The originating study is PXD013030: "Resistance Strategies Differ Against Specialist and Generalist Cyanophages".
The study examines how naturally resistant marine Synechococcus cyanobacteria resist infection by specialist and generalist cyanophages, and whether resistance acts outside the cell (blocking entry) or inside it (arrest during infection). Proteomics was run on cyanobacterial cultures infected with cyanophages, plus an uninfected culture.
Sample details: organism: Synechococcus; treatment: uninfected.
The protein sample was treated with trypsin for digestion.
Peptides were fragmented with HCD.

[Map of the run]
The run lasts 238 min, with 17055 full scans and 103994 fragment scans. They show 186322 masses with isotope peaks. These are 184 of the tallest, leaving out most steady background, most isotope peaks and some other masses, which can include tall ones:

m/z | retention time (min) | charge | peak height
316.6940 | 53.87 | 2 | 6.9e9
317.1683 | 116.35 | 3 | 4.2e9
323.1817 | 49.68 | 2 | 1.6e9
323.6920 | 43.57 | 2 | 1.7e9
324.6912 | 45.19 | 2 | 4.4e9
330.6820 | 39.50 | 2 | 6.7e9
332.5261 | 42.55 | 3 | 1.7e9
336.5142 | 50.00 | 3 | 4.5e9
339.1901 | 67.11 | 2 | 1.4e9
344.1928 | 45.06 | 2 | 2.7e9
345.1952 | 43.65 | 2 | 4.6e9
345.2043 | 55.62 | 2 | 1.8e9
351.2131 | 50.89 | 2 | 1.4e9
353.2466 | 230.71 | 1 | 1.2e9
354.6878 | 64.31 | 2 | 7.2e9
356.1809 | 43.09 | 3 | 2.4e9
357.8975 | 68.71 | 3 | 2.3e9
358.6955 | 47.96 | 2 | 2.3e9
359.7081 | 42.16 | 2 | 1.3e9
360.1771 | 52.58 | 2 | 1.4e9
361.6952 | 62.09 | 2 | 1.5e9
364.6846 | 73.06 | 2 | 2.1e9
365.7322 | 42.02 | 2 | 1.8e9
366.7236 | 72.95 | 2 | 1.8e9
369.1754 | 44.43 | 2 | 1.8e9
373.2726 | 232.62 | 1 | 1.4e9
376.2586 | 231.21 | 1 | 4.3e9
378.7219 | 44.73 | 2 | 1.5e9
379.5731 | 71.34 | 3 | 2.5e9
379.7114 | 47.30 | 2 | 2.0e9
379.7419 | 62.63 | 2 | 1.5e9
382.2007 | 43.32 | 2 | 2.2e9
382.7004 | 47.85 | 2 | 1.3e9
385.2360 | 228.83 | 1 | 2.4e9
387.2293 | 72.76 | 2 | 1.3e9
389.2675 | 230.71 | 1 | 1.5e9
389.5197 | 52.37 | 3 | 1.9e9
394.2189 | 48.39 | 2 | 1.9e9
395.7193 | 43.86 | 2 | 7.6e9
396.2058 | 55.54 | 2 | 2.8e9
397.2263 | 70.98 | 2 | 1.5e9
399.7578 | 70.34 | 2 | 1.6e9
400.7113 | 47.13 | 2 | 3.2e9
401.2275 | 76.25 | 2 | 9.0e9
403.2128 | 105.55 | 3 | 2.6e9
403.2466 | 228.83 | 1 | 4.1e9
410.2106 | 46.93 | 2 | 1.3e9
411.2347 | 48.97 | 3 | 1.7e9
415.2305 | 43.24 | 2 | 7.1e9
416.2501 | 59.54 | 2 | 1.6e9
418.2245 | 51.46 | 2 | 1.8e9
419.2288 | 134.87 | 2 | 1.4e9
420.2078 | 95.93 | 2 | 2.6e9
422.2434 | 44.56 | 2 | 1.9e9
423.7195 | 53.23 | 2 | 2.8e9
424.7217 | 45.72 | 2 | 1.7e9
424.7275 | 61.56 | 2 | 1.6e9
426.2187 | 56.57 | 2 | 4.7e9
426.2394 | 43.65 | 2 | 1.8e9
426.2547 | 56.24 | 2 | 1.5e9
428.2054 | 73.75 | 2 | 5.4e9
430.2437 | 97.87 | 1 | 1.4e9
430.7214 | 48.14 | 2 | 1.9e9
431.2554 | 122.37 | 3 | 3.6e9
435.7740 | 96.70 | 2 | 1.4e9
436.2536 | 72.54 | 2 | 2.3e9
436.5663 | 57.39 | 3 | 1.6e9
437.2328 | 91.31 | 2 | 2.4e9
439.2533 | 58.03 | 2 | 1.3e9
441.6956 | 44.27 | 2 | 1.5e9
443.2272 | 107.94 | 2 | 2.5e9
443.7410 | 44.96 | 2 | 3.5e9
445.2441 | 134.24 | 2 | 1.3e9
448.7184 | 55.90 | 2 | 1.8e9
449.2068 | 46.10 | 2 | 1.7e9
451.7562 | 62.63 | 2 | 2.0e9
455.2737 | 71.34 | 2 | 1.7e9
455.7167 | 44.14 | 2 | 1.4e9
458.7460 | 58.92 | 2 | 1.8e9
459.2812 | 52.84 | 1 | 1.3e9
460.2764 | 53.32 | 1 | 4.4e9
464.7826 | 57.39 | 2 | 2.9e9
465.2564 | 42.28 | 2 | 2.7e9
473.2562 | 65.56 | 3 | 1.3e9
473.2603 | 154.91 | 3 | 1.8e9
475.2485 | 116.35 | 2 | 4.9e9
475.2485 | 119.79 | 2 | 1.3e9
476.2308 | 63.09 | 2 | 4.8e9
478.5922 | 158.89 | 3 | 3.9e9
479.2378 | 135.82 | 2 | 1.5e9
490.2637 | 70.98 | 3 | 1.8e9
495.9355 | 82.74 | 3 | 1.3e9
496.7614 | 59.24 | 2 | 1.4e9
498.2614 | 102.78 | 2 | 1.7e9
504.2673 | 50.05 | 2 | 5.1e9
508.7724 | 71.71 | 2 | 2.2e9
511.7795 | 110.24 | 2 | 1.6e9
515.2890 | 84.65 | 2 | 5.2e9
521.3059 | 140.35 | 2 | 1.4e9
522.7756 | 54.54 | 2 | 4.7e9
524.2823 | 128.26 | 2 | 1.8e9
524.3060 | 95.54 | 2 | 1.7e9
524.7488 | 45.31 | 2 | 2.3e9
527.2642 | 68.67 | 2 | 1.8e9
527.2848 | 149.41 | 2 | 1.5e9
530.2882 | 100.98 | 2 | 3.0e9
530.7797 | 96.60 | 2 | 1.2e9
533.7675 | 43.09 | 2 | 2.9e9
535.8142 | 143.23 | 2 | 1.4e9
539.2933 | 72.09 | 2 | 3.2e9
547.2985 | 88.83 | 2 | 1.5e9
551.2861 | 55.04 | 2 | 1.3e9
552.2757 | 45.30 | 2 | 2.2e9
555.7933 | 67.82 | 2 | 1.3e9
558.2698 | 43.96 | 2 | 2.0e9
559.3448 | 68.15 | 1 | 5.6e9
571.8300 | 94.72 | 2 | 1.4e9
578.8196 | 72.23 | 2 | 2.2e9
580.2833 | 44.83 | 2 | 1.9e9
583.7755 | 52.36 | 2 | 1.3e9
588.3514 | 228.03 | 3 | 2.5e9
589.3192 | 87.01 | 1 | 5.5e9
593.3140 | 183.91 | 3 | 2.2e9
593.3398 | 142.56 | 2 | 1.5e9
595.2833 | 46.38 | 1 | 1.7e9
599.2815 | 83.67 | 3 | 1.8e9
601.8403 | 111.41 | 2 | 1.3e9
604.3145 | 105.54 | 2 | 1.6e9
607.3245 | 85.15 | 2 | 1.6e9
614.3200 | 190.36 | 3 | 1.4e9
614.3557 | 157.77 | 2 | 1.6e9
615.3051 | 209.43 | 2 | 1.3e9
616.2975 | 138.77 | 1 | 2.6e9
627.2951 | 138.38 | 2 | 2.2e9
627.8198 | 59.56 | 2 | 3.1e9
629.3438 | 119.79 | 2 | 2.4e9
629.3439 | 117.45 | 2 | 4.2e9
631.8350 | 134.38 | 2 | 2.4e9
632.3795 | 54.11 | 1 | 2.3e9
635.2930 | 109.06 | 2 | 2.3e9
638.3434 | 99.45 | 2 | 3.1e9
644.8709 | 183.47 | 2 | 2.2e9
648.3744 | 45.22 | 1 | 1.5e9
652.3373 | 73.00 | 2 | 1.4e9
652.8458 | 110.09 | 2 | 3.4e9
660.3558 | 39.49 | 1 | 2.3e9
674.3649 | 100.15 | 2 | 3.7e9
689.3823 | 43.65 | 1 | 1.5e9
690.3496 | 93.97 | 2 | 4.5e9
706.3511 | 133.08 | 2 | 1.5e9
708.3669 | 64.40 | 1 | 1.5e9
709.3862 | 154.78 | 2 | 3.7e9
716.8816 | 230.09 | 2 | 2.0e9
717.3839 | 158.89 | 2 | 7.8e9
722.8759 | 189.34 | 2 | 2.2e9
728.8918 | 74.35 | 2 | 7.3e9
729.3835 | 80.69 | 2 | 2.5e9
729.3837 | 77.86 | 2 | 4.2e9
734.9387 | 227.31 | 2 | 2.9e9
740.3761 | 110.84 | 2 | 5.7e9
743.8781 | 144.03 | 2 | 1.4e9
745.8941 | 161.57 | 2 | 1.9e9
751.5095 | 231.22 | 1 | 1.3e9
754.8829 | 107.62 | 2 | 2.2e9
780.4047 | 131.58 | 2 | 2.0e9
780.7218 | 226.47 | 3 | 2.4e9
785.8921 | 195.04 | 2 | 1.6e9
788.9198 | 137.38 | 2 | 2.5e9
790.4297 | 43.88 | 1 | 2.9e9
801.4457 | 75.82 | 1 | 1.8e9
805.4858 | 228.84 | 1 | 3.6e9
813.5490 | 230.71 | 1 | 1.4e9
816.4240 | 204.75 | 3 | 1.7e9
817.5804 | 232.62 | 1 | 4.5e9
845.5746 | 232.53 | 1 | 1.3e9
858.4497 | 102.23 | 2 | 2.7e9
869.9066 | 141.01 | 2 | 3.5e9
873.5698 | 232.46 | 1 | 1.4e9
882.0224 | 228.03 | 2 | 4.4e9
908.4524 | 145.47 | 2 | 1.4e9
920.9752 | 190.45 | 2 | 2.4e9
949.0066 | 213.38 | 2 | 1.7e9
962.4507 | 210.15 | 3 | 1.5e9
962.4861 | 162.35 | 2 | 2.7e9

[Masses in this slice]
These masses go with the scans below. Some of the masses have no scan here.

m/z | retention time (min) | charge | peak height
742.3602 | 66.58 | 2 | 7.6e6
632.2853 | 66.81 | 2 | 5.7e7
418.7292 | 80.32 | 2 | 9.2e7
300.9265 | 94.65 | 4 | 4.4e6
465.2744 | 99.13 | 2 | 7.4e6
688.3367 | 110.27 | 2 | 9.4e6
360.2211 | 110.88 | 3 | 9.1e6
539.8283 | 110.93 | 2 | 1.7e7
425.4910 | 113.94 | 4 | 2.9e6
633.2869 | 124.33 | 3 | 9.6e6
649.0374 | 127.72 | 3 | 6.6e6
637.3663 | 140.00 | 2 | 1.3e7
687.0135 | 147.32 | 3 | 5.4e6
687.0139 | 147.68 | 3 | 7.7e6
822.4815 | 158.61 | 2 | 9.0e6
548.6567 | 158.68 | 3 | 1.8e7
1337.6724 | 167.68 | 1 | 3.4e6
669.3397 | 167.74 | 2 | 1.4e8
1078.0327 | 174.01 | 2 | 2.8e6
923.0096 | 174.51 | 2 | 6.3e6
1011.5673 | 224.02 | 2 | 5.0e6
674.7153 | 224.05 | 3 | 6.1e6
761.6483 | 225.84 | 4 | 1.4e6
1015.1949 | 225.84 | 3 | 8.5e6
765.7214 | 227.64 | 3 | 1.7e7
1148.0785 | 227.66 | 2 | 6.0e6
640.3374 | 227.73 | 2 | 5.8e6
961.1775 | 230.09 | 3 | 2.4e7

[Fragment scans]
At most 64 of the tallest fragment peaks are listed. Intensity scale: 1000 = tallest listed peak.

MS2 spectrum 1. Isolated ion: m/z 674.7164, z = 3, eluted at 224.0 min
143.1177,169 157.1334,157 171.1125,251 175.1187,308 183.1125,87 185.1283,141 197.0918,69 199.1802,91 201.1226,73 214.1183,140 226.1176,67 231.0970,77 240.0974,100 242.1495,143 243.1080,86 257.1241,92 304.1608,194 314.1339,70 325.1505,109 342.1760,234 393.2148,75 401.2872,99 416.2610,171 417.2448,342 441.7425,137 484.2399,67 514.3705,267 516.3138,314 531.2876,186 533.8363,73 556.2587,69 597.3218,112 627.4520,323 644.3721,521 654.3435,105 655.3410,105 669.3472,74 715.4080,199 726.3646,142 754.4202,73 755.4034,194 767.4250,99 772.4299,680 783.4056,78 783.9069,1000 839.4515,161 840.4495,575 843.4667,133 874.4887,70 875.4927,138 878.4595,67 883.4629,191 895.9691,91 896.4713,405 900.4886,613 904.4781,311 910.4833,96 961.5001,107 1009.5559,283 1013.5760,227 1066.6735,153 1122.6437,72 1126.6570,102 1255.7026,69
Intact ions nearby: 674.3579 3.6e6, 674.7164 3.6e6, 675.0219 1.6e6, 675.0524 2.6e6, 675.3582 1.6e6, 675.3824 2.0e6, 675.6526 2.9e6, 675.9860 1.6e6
Ions assigned: 772.43 y6 | 900.49 y7 | 644.37 y5 | 896.47 b9 | 417.24 y3 | 516.31 y4 | 175.12 y1 | 1009.56 b10 | 171.11 b2 | 1013.58 y8 | 755.40 y6-17 | 304.16 y2 | 883.46 y7-17 | 143.12 a2 | 157.13 int. AL-28 | 242.15 int. LQ | 185.13 int. AL | 441.74 y7-18^2 | 654.34 b7 | 1126.66 y9 | 767.43 b8 | 257.12 int. QQ | 669.35 int. PTDLEL | 754.42 y6-18 | 1122.64 b11 | 314.13 int. PTD | 556.26 int. PTDLE | 1255.70 y10 | 878.46 b9-18
Top hit: VALGPTDLELLQQQVLER
Confidence in the match: 90%
Other contenders: none close

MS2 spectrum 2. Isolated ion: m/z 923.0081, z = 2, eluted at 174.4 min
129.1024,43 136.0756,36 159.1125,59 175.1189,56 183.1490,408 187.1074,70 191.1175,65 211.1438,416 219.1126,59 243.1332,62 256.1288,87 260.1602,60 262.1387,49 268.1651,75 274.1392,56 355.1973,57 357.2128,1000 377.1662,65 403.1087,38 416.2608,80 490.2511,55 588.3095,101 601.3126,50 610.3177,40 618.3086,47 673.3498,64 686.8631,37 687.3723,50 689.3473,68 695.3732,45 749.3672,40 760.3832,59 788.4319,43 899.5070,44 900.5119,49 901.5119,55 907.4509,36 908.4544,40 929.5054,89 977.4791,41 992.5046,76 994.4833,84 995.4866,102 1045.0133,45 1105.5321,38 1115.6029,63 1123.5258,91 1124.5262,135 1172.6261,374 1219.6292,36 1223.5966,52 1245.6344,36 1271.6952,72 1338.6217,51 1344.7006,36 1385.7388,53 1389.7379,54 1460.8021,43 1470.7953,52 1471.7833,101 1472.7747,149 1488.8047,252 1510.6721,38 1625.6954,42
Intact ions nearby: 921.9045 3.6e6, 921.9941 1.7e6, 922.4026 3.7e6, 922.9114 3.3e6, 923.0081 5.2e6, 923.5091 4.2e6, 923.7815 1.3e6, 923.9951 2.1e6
Ions assigned: 357.21 y4 | 1488.80 b14 | 1472.77 b14-17 isotope | 1471.78 b14-17 | 268.17 int. PIG | 260.16 y3 | 1389.74 b13 | 1470.80 b14-18 | 601.31 b11-18^2 | 695.37 b13^2 | 1460.80 a14 | 610.32 b11^2 | 686.86 b13-17^2 | 136.08 immonium Y | 1219.63 b11
Top hit: VLNGLKETYNSLGVPIGA
Confidence in the match: 60%
Other contenders: none close

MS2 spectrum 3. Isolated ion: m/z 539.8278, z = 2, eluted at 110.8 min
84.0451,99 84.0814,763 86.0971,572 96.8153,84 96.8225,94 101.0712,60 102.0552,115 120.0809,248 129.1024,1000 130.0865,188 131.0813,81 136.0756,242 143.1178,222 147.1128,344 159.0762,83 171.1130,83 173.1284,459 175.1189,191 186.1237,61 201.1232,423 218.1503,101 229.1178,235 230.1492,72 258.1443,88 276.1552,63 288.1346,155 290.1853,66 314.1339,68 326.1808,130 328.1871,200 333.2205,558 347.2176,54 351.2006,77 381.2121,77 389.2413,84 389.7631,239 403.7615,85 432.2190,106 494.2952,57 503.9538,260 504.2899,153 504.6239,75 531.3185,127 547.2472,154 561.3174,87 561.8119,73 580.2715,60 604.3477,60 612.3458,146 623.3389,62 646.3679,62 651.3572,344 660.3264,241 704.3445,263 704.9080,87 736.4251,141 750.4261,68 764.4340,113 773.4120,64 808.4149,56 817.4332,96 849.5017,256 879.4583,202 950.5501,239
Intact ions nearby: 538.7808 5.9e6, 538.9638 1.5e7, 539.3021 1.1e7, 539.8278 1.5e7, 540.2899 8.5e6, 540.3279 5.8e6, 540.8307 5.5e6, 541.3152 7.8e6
Ions assigned: 129.10 y1-18 | 84.08 immonium K-17 | 86.10 immonium L/I | 201.12 y2-17 | 147.11 y1 | 849.50 y7 | 136.08 immonium Y | 950.55 y8 | 130.09 y1-17 | 736.43 y6 | 531.32 precursor-17^2 | 102.06 immonium E | 218.15 y2 | 84.05 immonium E-18 | 381.21 y3 | 230.15 b2 | 623.34 y5 | 494.30 y4
Top hit: KTILEIYAK
Confidence in the match: 99%
Other contenders: none close

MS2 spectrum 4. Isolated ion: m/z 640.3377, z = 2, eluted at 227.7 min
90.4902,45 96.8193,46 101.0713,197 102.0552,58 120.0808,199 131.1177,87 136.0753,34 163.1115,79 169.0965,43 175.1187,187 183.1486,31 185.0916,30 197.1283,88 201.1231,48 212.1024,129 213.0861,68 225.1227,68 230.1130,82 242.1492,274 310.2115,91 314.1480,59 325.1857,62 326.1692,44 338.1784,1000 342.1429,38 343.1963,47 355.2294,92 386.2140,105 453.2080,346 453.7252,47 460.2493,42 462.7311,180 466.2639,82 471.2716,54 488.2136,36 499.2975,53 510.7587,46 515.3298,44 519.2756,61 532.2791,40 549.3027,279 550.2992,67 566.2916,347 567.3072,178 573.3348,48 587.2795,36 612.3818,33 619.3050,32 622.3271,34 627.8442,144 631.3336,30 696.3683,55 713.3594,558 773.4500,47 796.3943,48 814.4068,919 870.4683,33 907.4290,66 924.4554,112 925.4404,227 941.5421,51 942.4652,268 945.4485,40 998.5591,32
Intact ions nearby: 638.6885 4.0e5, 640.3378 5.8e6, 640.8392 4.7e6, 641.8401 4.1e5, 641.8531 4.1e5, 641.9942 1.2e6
Ions assigned: 338.18 y2 | 814.41 y6 | 713.36 y5 | 566.29 y4 | 453.21 y3 | 549.30 b5-18 | 242.15 int. LQ | 942.47 y7 | 925.44 y7-17 | 120.08 immonium F | 101.07 immonium Q | 175.12 y1 | 462.73 y7-18^2 | 567.31 b5 | 212.10 int. QT-18 | 924.46 y7-18 | 310.21 a3 | 197.13 a2 | 230.11 int. QT | 466.26 b4 | 225.12 b2 | 325.19 int. LQT-18 | 519.28 y8-18^2 | 696.37 b6-18 | 796.39 y6-18 | 343.20 int. LQT | 136.08 immonium Y | 631.33 precursor-18^2
Top hit: (-17.03)-QLLQTFLDYR
Confidence in the match: 99%
Other contenders: none close

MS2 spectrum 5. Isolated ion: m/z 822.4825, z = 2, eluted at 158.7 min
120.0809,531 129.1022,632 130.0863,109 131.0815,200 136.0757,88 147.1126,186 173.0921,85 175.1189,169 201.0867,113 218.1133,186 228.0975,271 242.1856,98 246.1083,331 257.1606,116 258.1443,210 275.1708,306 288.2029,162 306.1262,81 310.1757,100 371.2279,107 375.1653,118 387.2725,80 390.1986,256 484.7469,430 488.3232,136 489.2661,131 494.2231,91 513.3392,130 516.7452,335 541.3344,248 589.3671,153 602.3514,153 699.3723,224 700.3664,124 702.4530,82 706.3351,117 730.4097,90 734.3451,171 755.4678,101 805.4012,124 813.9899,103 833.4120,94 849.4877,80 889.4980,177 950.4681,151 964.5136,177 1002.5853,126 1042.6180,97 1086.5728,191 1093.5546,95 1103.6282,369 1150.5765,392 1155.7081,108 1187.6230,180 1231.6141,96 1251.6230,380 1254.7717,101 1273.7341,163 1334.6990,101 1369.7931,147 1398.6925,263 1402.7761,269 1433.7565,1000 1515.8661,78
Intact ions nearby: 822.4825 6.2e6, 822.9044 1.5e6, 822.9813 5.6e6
Ions assigned: 129.10 y1-18 | 1103.63 y10 | 275.17 y2 | 1402.78 y13 | 390.20 y3 | 541.33 b5 | 258.14 y2-17 | 147.11 y1 | 889.50 y8 | 1273.73 y12 | 602.35 y5 | 1369.79 b13 | 489.27 y4 | 513.34 a5 | 1002.59 y9 | 257.16 y2-18 | 130.09 y1-17 | 1155.71 b11 | 371.23 b3 | 1254.77 b12 | 755.47 b7 | 242.19 b2 | 1042.62 b10 | 1515.87 y14
Top hit: KIEGITLSTVLVDQK
Confidence in the match: 99%
Other contenders: none close

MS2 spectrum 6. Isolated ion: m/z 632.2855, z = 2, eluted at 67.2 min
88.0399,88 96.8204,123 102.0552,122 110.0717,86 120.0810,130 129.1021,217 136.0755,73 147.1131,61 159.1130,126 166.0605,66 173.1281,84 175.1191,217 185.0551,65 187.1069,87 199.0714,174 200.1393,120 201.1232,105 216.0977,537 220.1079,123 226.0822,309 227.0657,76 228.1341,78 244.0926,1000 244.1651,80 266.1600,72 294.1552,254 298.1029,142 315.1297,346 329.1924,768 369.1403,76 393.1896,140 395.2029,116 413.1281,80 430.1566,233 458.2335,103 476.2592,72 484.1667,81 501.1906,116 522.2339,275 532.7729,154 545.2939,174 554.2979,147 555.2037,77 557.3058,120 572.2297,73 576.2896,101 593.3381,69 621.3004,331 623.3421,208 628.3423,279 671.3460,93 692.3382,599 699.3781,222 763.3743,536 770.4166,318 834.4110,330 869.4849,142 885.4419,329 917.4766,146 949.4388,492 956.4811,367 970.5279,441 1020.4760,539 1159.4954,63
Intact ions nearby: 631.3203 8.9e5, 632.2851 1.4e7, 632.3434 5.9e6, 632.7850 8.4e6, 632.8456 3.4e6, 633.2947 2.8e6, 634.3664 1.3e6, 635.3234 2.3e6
Ions assigned: 244.09 b2 | 329.19 y3-64 | 692.34 y6 | 1020.48 y10 | 216.10 a2 | 763.37 y7 | 949.44 y9 | 956.48 y10-64 | 315.13 b3 | 621.30 y5 | 834.41 y8 | 885.44 y9-64 | 770.42 y8-64 | 226.08 b2-18 | 628.34 y6-64 | 522.23 y4 | 430.16 b4 | 699.38 y7-64 | 175.12 y1 | 298.10 b3-17 | 393.19 y3 | 102.06 immonium E | 557.31 y5-64 | 501.19 b5 | 458.23 y4-64 | 88.04 immonium D | 484.17 b5-17 | 413.13 b4-17 | 555.20 b6-17 | 227.07 b2-17 | 572.23 b6
Top hit: NEADAAAVEAM(+15.99)R
Confidence in the match: 99%
Other contenders: none close

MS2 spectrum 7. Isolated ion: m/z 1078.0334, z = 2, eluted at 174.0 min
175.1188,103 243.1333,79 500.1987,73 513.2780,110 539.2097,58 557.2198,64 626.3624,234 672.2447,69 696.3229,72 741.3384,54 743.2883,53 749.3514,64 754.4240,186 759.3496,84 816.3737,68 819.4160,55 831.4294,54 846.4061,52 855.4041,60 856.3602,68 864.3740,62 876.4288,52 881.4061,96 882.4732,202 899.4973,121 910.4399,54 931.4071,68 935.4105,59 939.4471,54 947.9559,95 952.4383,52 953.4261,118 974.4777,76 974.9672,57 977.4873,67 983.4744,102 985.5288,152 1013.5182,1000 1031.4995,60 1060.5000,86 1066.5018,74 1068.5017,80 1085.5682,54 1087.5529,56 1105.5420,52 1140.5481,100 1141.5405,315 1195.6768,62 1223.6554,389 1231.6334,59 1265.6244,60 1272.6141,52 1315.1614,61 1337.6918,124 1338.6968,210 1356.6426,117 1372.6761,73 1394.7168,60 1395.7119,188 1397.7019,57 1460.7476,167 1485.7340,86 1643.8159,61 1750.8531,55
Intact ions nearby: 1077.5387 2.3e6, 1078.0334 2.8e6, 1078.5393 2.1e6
Ions assigned: 1013.52 b9 | 1223.66 b11 | 1141.54 y12 | 626.36 b6 | 1338.70 b12 | 882.47 b8 | 1395.71 b13 | 754.42 b7 | 985.53 a9 | 513.28 b5 | 983.47 b19^2 | 947.96 b18^2 | 759.35 y8 | 974.48 b19-18^2 | 500.20 int. PDTAD | 931.41 y10 | 816.37 y9 | 1031.50 b20-17^2 | 974.97 b19-17^2 | 939.45 b18-17^2 | 741.34 y8-18 | 846.41 b16-17^2
Top hit: RGDALLQQMPIN(+0.98)GPDTADALG via the M+1 peak
Confidence in the match: 90%
Other contenders: none close

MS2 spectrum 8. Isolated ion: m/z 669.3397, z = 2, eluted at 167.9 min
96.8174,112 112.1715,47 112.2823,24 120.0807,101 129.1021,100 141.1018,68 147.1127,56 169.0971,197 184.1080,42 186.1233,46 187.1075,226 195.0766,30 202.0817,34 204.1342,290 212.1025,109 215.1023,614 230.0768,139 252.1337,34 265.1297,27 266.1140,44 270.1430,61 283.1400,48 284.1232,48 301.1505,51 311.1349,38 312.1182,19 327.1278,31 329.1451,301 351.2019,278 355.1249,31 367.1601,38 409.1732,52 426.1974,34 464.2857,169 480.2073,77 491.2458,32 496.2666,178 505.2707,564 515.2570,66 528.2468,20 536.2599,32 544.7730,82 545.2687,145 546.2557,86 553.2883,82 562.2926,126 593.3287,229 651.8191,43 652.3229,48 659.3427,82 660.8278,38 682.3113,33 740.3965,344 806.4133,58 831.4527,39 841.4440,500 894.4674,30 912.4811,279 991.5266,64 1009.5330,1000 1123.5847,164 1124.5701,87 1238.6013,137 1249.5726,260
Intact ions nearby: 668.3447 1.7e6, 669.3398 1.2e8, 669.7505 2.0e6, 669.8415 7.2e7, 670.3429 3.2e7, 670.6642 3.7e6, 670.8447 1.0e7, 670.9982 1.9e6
Ions assigned: 1009.53 y9 | 215.10 b2 | 505.27 y9^2 | 841.44 y7 | 740.40 y6 | 329.15 b3 | 204.13 y2 | 912.48 y8 | 351.20 y3 | 593.33 y5 | 187.11 a2 | 169.10 int. PA | 496.27 y9-18^2 | 464.29 y4 | 1123.58 y10 | 230.08 int. DN | 1238.60 y11 | 562.29 y10^2 | 212.10 int. NP | 120.08 immonium F | 129.10 y1-18 | 546.26 int. PATFE | 553.29 y10-18^2 | 659.34 int. PATFEL | 480.21 b5-17 | 141.10 int. PA-28 | 991.53 y9-18 | 270.14 int. PAT | 147.11 y1 | 409.17 b4-17 | 301.15 a3 | 283.14 int. NPA | 186.12 y2-18 | 184.11 int. NP-28 | 660.83 precursor-17^2 | 311.13 b3-18 | 202.08 int. DN-28 | 426.20 b4 | 252.13 int. PAT-18 | 491.25 int. TFEL | 327.13 int. DNP | 894.47 y8-18 | 312.12 b3-17
Top hit: VDNPATFELFGK
Confidence in the match: 99%
Other contenders: none close

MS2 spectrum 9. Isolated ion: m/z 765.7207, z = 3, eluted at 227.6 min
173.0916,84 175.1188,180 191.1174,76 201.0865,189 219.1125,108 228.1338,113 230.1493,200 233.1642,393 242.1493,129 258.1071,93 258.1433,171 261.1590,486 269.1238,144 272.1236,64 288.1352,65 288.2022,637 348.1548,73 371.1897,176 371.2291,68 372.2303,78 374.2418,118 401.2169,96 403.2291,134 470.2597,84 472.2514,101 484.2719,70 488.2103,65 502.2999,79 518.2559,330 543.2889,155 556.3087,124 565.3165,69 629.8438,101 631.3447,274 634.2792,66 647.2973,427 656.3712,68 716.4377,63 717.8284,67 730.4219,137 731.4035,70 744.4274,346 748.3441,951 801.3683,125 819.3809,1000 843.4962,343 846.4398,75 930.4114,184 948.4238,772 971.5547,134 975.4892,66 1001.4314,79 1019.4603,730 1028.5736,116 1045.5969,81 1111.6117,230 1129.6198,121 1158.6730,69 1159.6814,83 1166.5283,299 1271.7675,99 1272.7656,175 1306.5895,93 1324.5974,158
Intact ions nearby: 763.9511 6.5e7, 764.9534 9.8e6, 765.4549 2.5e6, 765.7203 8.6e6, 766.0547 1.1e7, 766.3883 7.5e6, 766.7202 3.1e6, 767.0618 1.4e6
Ions assigned: 819.38 y7 | 748.34 y6 | 948.42 y8 | 1019.46 y9 | 288.20 y2 | 261.16 b2 | 647.30 y5 | 233.16 a2 | 744.43 b6 | 843.50 b7 | 518.26 y4 | 1166.53 y10 | 631.34 b5 | 1111.61 b10-18 | 201.09 int. AE | 930.41 y8-18 | 175.12 y1 | 371.19 int. IQE | 1324.60 y12 | 403.23 y3 | 971.55 b8 | 242.15 int. IQ | 801.37 y7-18 | 1129.62 b10 | 374.24 b3 | 1028.57 b9 | 228.13 int. VQ | 219.11 int. FA | 1306.59 y12-18 | 258.11 int. QE | 173.09 int. AT | 470.26 int. QELV | 502.30 b4 | 191.12 int. FA-28 | 348.15 int. FAE | 484.27 int. IQEL | 717.83 y13-18^2 | 272.12 int. AEA
Top hit: LFIQELVQGTFAEATEDDLR
Confidence in the match: 99%
Other contenders: none close

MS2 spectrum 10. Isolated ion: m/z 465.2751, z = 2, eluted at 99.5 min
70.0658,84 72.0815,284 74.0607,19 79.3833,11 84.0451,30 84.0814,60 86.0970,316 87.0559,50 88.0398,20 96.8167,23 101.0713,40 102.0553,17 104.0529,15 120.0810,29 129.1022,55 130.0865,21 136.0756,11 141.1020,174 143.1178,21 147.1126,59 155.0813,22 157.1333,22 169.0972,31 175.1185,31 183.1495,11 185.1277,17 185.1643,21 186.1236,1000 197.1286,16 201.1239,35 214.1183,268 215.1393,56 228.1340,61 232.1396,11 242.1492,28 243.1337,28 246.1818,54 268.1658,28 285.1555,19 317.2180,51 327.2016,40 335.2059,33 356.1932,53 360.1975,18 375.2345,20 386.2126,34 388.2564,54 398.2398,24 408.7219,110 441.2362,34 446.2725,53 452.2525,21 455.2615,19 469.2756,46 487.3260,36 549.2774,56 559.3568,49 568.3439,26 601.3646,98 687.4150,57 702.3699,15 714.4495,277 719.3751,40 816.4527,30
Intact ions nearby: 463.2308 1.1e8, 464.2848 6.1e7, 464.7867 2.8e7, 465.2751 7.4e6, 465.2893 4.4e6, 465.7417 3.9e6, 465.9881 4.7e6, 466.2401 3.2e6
Ions assigned: 86.10 immonium L/I | 687.42 y6 | 215.14 a2 | 446.27 y4 | 559.36 y5 | 101.07 immonium Q | 335.21 y6-18^2 | 175.12 y1 | 84.05 immonium E-18 | 816.45 y7 | 243.13 b2 | 375.23 y3 | 102.06 immonium E
Top hit: LEQLASLR
Confidence in the match: 99%
Other contenders: none close

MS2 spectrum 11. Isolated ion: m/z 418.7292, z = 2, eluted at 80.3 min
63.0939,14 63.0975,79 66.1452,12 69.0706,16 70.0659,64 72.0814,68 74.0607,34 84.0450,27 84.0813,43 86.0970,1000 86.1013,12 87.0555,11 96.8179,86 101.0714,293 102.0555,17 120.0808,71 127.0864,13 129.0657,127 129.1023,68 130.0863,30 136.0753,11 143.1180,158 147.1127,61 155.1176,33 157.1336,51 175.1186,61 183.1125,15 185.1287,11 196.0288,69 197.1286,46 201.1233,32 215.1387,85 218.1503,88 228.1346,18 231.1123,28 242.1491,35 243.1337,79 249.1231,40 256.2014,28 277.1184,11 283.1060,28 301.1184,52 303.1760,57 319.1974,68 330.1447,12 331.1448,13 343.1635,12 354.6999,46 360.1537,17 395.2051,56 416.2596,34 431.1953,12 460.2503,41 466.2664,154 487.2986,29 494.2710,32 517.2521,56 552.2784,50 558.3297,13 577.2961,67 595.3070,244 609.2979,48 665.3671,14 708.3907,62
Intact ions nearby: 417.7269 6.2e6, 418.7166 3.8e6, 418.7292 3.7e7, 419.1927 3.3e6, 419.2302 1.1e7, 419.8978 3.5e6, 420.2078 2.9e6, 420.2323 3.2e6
Ions assigned: 86.10 immonium L/I | 101.07 a2 | 595.31 y5 | 466.27 y4 | 129.07 b2 | 218.15 y2 | 215.14 int. IE-28 | 243.13 int. IE | 120.08 immonium F | 319.20 y3 | 129.10 y1-18 | 577.30 y5-18 | 708.39 y6 | 147.11 y1 | 157.13 int. AI-28 | 354.70 y6^2 | 84.08 immonium K-17 | 249.12 int. FT | 242.15 b3 | 74.06 immonium T | 201.12 y2-17 | 130.09 y1-17 | 231.11 int. FT-18 | 84.05 immonium E-18 | 102.06 immonium E | 185.13 int. AI | 277.12 int. EF
Top hit: GAIEFTAK
Confidence in the match: 99%
Other contenders: none close

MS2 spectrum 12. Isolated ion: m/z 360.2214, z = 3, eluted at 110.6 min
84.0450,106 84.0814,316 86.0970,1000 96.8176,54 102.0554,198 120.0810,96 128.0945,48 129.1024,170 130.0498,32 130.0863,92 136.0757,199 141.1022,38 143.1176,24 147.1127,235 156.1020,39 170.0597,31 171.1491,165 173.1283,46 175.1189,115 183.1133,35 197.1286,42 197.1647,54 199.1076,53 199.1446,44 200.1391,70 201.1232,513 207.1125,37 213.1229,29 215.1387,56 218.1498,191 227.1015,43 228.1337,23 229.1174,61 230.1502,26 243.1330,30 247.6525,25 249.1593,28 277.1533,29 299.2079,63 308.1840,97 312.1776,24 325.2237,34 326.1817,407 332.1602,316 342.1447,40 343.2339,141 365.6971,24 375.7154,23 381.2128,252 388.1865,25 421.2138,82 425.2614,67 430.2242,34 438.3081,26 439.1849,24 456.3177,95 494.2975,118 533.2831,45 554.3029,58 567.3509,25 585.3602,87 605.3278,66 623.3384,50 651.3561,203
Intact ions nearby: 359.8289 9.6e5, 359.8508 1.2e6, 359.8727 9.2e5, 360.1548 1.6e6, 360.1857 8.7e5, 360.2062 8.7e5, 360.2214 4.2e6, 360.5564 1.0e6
Same neutral mass as scan 3, at another charge and at about the same time. Recurring here: scan 3's b2, y1, y2, y3, y4 and y5.
Ions assigned: 86.10 immonium L/I | 201.12 y2-17 | 84.08 immonium K-17 | 381.21 y3 | 147.11 y1 | 136.08 immonium Y | 102.06 immonium E | 218.15 y2 | 129.10 y1-18 | 343.23 b3 | 494.30 y4 | 84.05 immonium E-18 | 456.32 b4 | 130.09 y1-17 | 585.36 b5 | 200.14 y2-18 | 425.26 y7^2 | 605.33 y5-18 | 215.14 int. TI | 623.34 y5 | 197.13 int. TI-18 | 325.22 b3-18 | 243.13 int. LE | 277.15 int. IY | 213.12 b2-17 | 249.16 int. IY-28 | 438.31 b4-18 | 230.15 b2 | 247.65 y4^2 | 567.35 b5-18
Top hit: KTILEIYAK
Confidence in the match: 99%
Other contenders: none close

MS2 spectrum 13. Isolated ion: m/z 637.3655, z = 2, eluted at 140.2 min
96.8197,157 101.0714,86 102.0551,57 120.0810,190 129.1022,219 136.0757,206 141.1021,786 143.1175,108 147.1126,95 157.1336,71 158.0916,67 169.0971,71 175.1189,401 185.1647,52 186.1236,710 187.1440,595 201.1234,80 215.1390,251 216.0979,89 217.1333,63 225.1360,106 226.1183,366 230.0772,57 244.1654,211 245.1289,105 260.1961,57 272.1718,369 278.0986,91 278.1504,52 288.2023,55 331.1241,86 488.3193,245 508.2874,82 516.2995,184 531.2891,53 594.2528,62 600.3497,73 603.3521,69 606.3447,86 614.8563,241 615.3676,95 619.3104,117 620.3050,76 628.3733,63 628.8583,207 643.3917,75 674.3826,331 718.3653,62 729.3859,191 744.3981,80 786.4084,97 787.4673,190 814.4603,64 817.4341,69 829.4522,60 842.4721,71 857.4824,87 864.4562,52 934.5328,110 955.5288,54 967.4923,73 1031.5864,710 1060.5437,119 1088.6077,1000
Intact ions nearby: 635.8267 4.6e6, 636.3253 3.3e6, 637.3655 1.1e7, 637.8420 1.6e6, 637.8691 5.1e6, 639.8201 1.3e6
Ions assigned: 1088.61 y10 | 186.12 b1 | 1031.59 y9 | 175.12 y1 | 226.12 b2-17 | 674.38 y6 | 488.32 y4 | 628.86 precursor-17^2 | 787.47 y7 | 120.08 immonium F | 516.30 y9^2 | 934.53 y8 | 225.14 b2-18 | 245.13 int. PF | 786.41 b7 | 201.12 int. SL | 600.35 b5 | 158.09 y1-17 | 217.13 int. PF-28 | 288.20 y2
Top hit: (+57.02)-KGPFIADSLLR
Confidence in the match: 55%
Other contenders: K(+57.02)GPFIADSLLR - 35%

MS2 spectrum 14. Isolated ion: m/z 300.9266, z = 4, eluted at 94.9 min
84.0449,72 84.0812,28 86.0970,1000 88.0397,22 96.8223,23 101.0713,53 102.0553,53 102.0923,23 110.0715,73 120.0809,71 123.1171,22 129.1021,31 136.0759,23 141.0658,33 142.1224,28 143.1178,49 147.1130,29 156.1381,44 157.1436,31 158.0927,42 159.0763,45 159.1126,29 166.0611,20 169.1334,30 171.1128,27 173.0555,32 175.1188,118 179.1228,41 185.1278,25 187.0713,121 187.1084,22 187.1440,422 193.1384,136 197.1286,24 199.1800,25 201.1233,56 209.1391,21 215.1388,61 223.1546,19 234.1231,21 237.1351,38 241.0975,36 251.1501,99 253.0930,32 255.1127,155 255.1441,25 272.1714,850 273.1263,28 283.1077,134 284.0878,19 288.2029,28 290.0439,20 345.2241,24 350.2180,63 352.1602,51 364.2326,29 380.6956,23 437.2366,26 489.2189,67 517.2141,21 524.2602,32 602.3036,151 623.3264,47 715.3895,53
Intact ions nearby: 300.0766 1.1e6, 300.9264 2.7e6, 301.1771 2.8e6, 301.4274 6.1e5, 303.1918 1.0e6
Ions assigned: 86.10 immonium L/I | 272.17 y2 | 187.14 a2 | 175.12 y1 | 251.15 int. LH | 110.07 immonium H | 489.22 int. HVHD | 350.22 int. LHV | 215.14 b2 | 352.16 int. VHD | 623.33 y5 | 158.09 y1-17 | 237.14 int. HV | 253.09 int. HD | 524.26 y4 | 364.23 int. LLH | 437.24 y7^2 | 255.14 y2-17 | 197.13 b2-18 | 380.70 y6^2 | 88.04 immonium D | 209.14 int. HV-28 | 223.15 int. LH-28
Top hit: ITLLHVHDPR
Confidence in the match: 99%
Other contenders: none close

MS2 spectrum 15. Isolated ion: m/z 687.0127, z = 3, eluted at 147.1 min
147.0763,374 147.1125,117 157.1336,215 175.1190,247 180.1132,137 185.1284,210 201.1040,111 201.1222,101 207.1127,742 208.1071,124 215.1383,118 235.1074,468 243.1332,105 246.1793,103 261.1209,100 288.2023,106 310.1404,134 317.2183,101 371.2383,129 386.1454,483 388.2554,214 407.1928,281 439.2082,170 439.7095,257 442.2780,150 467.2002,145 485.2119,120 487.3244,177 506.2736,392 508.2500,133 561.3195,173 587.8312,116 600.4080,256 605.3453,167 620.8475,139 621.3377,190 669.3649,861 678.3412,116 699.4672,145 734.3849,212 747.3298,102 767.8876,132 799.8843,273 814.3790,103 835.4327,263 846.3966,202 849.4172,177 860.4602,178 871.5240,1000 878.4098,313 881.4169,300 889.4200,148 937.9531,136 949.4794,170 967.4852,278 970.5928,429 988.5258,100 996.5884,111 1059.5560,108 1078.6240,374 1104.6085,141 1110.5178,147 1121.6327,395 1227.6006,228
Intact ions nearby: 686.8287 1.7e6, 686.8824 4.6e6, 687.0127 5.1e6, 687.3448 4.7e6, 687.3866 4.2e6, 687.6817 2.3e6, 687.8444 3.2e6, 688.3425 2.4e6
Ions assigned: 506.27 y4 | 835.43 y7 | 175.12 y1 | 734.38 y6 | 621.34 b6 | 605.35 y5 | 1110.52 b12 | 508.25 b5 | 767.89 b16-18^2
Top hit: HVDGVIGNSSSGLTEVPSFR via the M+1 peak
Confidence in the match: 90%
Other contenders: none close

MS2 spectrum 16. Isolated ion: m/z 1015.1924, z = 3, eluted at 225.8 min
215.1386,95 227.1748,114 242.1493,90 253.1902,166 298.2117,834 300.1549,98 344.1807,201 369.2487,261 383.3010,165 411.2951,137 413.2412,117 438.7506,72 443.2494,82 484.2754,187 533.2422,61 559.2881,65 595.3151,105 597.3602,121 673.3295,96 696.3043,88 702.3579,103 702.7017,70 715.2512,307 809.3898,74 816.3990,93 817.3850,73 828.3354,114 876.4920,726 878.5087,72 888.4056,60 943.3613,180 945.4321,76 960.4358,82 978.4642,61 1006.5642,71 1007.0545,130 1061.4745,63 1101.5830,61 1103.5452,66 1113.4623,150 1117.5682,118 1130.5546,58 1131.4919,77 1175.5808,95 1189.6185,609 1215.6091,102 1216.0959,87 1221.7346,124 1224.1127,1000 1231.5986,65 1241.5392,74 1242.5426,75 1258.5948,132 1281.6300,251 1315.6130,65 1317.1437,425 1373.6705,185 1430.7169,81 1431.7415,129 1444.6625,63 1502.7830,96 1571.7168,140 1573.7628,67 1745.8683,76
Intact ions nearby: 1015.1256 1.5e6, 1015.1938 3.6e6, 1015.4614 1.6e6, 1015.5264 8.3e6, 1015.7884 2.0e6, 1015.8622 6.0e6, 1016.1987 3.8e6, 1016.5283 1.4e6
Ions assigned: 1224.11 y22^2 | 298.21 b3 | 876.49 y7 | 1189.62 y10 | 1317.14 y24^2 | 369.25 int. ALIA | 1281.63 y23^2 | 1373.67 y25^2 | 383.30 a4 | 411.30 b4 | 1431.74 y12 | 597.36 b6 | 413.24 int. LIAD | 227.17 int. LI | 595.32 y10^2 | 300.15 int. IAD | 1502.78 y13 | 215.14 int. LT | 1175.58 y21^2 | 1745.87 y15 | 438.75 y7^2 | 1103.55 y19^2
Top hit: IALIADPGSFEALNEALEPTDPLTFKDR
Confidence in the match: 90%
Other contenders: none close

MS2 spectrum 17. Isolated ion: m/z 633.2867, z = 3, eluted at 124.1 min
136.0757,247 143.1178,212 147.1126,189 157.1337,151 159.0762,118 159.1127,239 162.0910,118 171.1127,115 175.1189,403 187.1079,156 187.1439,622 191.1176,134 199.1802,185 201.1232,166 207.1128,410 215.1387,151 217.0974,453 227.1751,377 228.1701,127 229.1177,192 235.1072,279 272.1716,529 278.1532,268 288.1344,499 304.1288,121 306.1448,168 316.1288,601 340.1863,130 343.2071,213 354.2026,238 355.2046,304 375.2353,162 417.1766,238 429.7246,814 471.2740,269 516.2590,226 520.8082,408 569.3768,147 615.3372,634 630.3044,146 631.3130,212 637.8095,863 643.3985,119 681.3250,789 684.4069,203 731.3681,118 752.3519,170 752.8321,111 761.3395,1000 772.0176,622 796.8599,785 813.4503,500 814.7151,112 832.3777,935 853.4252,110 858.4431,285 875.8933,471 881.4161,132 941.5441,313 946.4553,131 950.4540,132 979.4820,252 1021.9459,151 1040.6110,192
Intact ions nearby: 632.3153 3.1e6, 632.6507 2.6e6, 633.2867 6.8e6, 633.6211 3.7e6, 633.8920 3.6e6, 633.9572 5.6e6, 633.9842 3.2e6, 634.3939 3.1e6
Ions assigned: 761.34 y13^2 | 832.38 y15^2 | 637.81 y11^2 | 429.72 y7^2 | 681.33 y12^2 | 796.86 y14^2 | 288.13 b3-18 | 875.89 y16^2 | 217.10 b2-18 | 207.11 a2 | 175.12 y1 | 858.44 y7 | 235.11 b2 | 278.15 a3 | 417.18 int. PGFD | 229.12 int. DL | 306.14 b3 | 201.12 int. LS | 375.24 y3 | 159.08 int. SA | 752.83 y13-17^2
Top hit: FSAAC(+57.02)SPGFDPDRDLSR
Confidence in the match: 99%
Other contenders: none close
Likely interfering peptide: LLVKEDIIPAR (2+), giving 227.18 b2 | 343.21 y3 | 569.38 y5 | 684.41 y6 | 813.45 y7 | 941.54 y8 | 1040.61 y9

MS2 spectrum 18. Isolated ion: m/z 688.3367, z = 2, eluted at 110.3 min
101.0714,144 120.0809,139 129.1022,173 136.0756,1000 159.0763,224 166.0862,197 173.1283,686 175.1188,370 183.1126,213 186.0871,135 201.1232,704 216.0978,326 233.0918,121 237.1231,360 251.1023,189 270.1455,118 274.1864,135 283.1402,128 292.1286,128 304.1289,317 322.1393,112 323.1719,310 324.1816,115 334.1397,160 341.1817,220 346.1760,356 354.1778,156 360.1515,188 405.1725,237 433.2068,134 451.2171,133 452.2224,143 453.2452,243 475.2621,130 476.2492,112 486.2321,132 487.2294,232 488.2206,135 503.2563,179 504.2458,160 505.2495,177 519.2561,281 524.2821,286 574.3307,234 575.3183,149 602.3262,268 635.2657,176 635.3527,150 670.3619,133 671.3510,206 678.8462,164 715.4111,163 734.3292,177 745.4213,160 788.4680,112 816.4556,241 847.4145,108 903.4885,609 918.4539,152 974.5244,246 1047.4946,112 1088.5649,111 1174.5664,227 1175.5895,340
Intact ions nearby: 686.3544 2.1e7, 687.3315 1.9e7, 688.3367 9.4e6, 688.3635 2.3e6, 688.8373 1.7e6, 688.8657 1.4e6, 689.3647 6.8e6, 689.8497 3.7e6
Ions assigned: 175.12 y1 | 216.10 b2 | 734.33 y6 | 635.27 y5 | 918.45 y8 | 101.07 immonium Q | 451.22 y8-17^2 | 1047.49 y9 | 847.41 y7
Top hit: SQLEALVN(+0.98)DTER
Confidence in the match: 80%
Other contenders: none close

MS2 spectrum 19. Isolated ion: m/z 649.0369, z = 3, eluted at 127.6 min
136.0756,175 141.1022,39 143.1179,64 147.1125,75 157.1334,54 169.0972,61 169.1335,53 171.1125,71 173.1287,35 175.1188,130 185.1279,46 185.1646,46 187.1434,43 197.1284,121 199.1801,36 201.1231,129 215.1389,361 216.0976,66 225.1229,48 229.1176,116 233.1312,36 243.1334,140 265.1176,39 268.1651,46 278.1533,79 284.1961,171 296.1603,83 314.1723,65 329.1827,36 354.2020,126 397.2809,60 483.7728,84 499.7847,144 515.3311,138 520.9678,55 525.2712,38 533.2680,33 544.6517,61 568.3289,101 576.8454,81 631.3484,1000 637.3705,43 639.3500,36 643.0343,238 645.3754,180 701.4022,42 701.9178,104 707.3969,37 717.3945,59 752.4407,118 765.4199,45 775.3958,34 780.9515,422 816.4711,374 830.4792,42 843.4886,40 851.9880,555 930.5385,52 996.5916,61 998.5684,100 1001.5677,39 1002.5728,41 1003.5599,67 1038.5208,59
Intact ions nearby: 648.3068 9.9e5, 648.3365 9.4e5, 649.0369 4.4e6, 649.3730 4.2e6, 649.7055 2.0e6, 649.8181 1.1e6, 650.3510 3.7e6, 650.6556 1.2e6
Ions assigned: 851.99 y16^2 | 780.95 y14^2 | 816.47 y15^2 | 215.14 a2 | 643.03 precursor-18^3 | 645.38 y11^2 | 243.13 b2 | 515.33 y4 | 175.12 y1 | 201.12 int. DL-28 | 197.13 int. PV | 752.44 y13^2 | 229.12 int. DL | 701.92 y12^2 | 568.33 y10-17^2 | 296.16 b3-18 | 576.85 y10^2 | 171.11 int. VA | 314.17 b3 | 143.12 int. VA-28 | 544.65 y15^3 | 996.59 y9 | 157.13 int. LA-28 | 169.13 int. PV-28 | 225.12 b2-18 | 185.13 int. LA | 525.27 b6-18
Top hit: ELAAGTIHRPVVADLQVR
Confidence in the match: 99%
Other contenders: none close

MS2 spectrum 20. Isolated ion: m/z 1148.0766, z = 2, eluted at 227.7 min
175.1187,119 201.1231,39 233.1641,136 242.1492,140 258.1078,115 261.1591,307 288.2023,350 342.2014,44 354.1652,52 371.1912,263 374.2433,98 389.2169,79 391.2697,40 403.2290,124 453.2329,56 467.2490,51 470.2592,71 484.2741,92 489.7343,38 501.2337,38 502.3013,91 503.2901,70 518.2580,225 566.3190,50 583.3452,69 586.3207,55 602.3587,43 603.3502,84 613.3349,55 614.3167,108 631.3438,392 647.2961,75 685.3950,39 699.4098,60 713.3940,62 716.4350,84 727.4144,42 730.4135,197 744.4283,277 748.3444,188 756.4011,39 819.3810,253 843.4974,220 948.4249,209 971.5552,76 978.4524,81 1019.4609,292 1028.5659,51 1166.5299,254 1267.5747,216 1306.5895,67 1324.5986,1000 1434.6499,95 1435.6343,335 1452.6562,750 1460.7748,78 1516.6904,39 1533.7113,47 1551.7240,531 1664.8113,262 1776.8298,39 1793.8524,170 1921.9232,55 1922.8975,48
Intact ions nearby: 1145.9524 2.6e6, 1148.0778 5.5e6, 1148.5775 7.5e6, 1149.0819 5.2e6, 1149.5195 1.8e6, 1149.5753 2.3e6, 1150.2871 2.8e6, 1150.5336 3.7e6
The same neutral mass as scan 9, at another charge and at about the same time. The peaks in common include that scan's y4, y5, y6, y7, y8, y9, y10 and y12.
Ions assigned: 1324.60 y12 | 1452.66 y13 | 1551.72 y14 | 631.34 b5 | 288.20 y2 | 1435.63 y13-17 | 261.16 b2 | 1019.46 y9 | 744.43 b6 | 371.19 int. IQE | 1664.81 y15 | 1166.53 y10 | 819.38 y7 | 518.26 y4 | 843.50 b7 | 1267.57 y11 | 948.42 y8 | 748.34 y6 | 1793.85 y16 | 242.15 int. IQ | 233.16 a2 | 403.23 y3 | 175.12 y1 | 258.11 int. QE | 614.32 b5-17 | 374.24 b3 | 1434.65 y13-18 | 484.27 int. IQEL | 502.30 b4 | 716.44 a6 | 603.35 a5 | 389.22 int. FIQ | 971.56 b8 | 647.30 y5 | 470.26 int. QELV | 1306.59 y12-18 | 1921.92 y17 | 613.33 b5-18 | 1028.57 b9 | 1533.71 y14-18 | 342.20 int. ELV | 1776.83 y16-17 | 501.23 y4-17
Top hit: LFIQELVQGTFAEATEDDLR
Confidence in the match: 99%
Other contenders: none close

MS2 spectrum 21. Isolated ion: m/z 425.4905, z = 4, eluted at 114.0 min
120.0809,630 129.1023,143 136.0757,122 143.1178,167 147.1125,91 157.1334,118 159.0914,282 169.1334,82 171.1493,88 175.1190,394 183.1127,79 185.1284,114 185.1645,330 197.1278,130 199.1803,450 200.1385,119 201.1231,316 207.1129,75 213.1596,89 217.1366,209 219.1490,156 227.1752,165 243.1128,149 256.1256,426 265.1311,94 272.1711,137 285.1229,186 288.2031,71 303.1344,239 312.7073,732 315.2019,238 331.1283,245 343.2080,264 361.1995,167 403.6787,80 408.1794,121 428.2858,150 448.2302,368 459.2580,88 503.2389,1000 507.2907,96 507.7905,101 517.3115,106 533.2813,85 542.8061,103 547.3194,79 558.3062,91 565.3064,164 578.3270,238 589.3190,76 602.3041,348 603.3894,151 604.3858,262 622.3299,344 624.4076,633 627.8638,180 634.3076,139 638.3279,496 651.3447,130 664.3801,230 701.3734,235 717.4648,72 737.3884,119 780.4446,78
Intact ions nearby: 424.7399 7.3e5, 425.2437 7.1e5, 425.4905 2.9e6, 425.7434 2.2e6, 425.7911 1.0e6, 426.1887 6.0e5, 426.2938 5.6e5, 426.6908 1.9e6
Ions assigned: 175.12 y1 | 200.14 a2 | 507.79 y8^2 | 558.31 y9^2 | 459.26 y7^2 | 780.44 y6
Top hit: NLAATITPHHLQINR
Confidence in the match: 90%
Other contenders: none close

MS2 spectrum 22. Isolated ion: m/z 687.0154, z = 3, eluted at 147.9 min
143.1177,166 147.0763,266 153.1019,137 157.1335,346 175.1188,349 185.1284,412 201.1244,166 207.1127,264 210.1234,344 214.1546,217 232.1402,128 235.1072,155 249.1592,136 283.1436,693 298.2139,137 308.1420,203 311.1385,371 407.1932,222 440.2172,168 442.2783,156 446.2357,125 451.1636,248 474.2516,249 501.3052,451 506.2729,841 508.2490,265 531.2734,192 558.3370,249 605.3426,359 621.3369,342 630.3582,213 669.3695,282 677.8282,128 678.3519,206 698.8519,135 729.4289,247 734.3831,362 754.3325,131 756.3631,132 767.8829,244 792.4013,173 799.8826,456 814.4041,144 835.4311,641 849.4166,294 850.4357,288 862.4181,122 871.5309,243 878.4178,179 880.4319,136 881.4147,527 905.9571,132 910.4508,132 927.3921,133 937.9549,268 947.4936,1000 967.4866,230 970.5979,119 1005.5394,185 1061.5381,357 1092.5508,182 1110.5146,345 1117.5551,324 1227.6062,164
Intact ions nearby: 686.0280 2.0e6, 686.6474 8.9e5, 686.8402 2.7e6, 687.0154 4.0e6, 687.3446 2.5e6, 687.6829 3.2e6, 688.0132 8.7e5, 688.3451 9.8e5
Ions assigned: 506.27 y4 | 835.43 y7 | 734.38 y6 | 605.34 y5 | 175.12 y1 | 1110.51 b12 | 621.34 b6 | 508.25 b5 | 767.88 b16-18^2 | 678.35 b7 | 1005.54 y9 | 1092.55 y10 | 792.40 b8 | 440.22 b9^2 | 862.42 b9-17
Top hit: HVDGVIGNSSSGLTEVPSFR via the M+1 peak
Confidence in the match: 99%
Other contenders: none close

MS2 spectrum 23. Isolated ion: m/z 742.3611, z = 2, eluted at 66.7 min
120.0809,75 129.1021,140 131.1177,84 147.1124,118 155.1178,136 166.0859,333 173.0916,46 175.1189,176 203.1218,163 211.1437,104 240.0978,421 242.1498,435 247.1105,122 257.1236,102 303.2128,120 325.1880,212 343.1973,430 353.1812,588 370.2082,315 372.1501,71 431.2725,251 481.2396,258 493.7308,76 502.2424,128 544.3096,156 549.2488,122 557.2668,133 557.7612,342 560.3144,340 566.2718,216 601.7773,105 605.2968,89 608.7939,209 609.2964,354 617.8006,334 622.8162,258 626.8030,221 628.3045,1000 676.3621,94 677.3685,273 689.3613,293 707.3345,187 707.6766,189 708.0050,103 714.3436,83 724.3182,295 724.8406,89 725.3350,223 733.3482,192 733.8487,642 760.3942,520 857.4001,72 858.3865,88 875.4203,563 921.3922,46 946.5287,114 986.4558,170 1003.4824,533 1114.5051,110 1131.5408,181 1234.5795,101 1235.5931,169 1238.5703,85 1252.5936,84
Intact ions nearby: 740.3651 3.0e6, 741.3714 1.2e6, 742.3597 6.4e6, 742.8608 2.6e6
Ions assigned: 733.85 precursor-17^2 | 353.18 b3 | 875.42 y7 | 1003.48 y8 | 760.39 y6 | 242.15 int. QL | 240.10 b2 | 609.30 b5 | 557.76 y9-17^2 | 560.31 y4 | 370.21 int. QLQ | 724.32 b6 | 689.36 y5 | 622.82 y10^2 | 481.24 b4 | 431.27 y3 | 566.27 y9^2 | 325.19 a3 | 733.35 precursor-18^2 | 1131.54 y9 | 986.46 y8-17 | 129.10 y1-18 | 557.27 y9-18^2 | 502.24 y8^2 | 303.21 y2 | 147.11 y1 | 1114.51 y9-17 | 257.12 int. QQ | 858.39 y7-17 | 493.73 y8-17^2 | 372.15 int. QQD
Top hit: (-17.03)-QQLQQDAEEQRK
Confidence in the match: 99%
Other contenders: none close

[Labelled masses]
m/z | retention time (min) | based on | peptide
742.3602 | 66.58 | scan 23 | (-17.03)-QQLQQDAEEQRK
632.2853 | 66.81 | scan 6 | NEADAAAVEAM(+15.99)R
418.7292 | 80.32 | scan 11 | GAIEFTAK
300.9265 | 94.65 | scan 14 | ITLLHVHDPR
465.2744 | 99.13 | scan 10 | LEQLASLR
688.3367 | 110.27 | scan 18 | SQLEALVN(+0.98)DTER (uncertain)
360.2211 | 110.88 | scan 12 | KTILEIYAK
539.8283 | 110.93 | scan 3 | KTILEIYAK
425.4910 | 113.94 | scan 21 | NLAATITPHHLQINR
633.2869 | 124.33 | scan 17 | FSAAC(+57.02)SPGFDPDRDLSR
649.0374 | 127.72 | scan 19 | ELAAGTIHRPVVADLQVR
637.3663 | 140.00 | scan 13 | (+57.02)-KGPFIADSLLR (site uncertain)
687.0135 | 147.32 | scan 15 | HVDGVIGNSSSGLTEVPSFR via the M+1 peak
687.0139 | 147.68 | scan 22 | HVDGVIGNSSSGLTEVPSFR via the M+1 peak
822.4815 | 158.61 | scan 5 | KIEGITLSTVLVDQK
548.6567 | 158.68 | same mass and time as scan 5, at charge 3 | KIEGITLSTVLVDQK
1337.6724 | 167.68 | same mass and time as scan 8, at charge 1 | VDNPATFELFGK
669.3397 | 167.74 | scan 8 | VDNPATFELFGK
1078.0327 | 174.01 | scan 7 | RGDALLQQMPIN(+0.98)GPDTADALG via the M+1 peak
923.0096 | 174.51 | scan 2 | VLNGLKETYNSLGVPIGA (uncertain)
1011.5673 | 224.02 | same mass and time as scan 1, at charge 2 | VALGPTDLELLQQQVLER
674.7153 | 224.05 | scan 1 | VALGPTDLELLQQQVLER
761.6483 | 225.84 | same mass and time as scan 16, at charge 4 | IALIADPGSFEALNEALEPTDPLTFKDR
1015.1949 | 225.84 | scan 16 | IALIADPGSFEALNEALEPTDPLTFKDR
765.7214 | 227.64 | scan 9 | LFIQELVQGTFAEATEDDLR
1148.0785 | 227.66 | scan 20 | LFIQELVQGTFAEATEDDLR
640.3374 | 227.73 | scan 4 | (-17.03)-QLLQTFLDYR
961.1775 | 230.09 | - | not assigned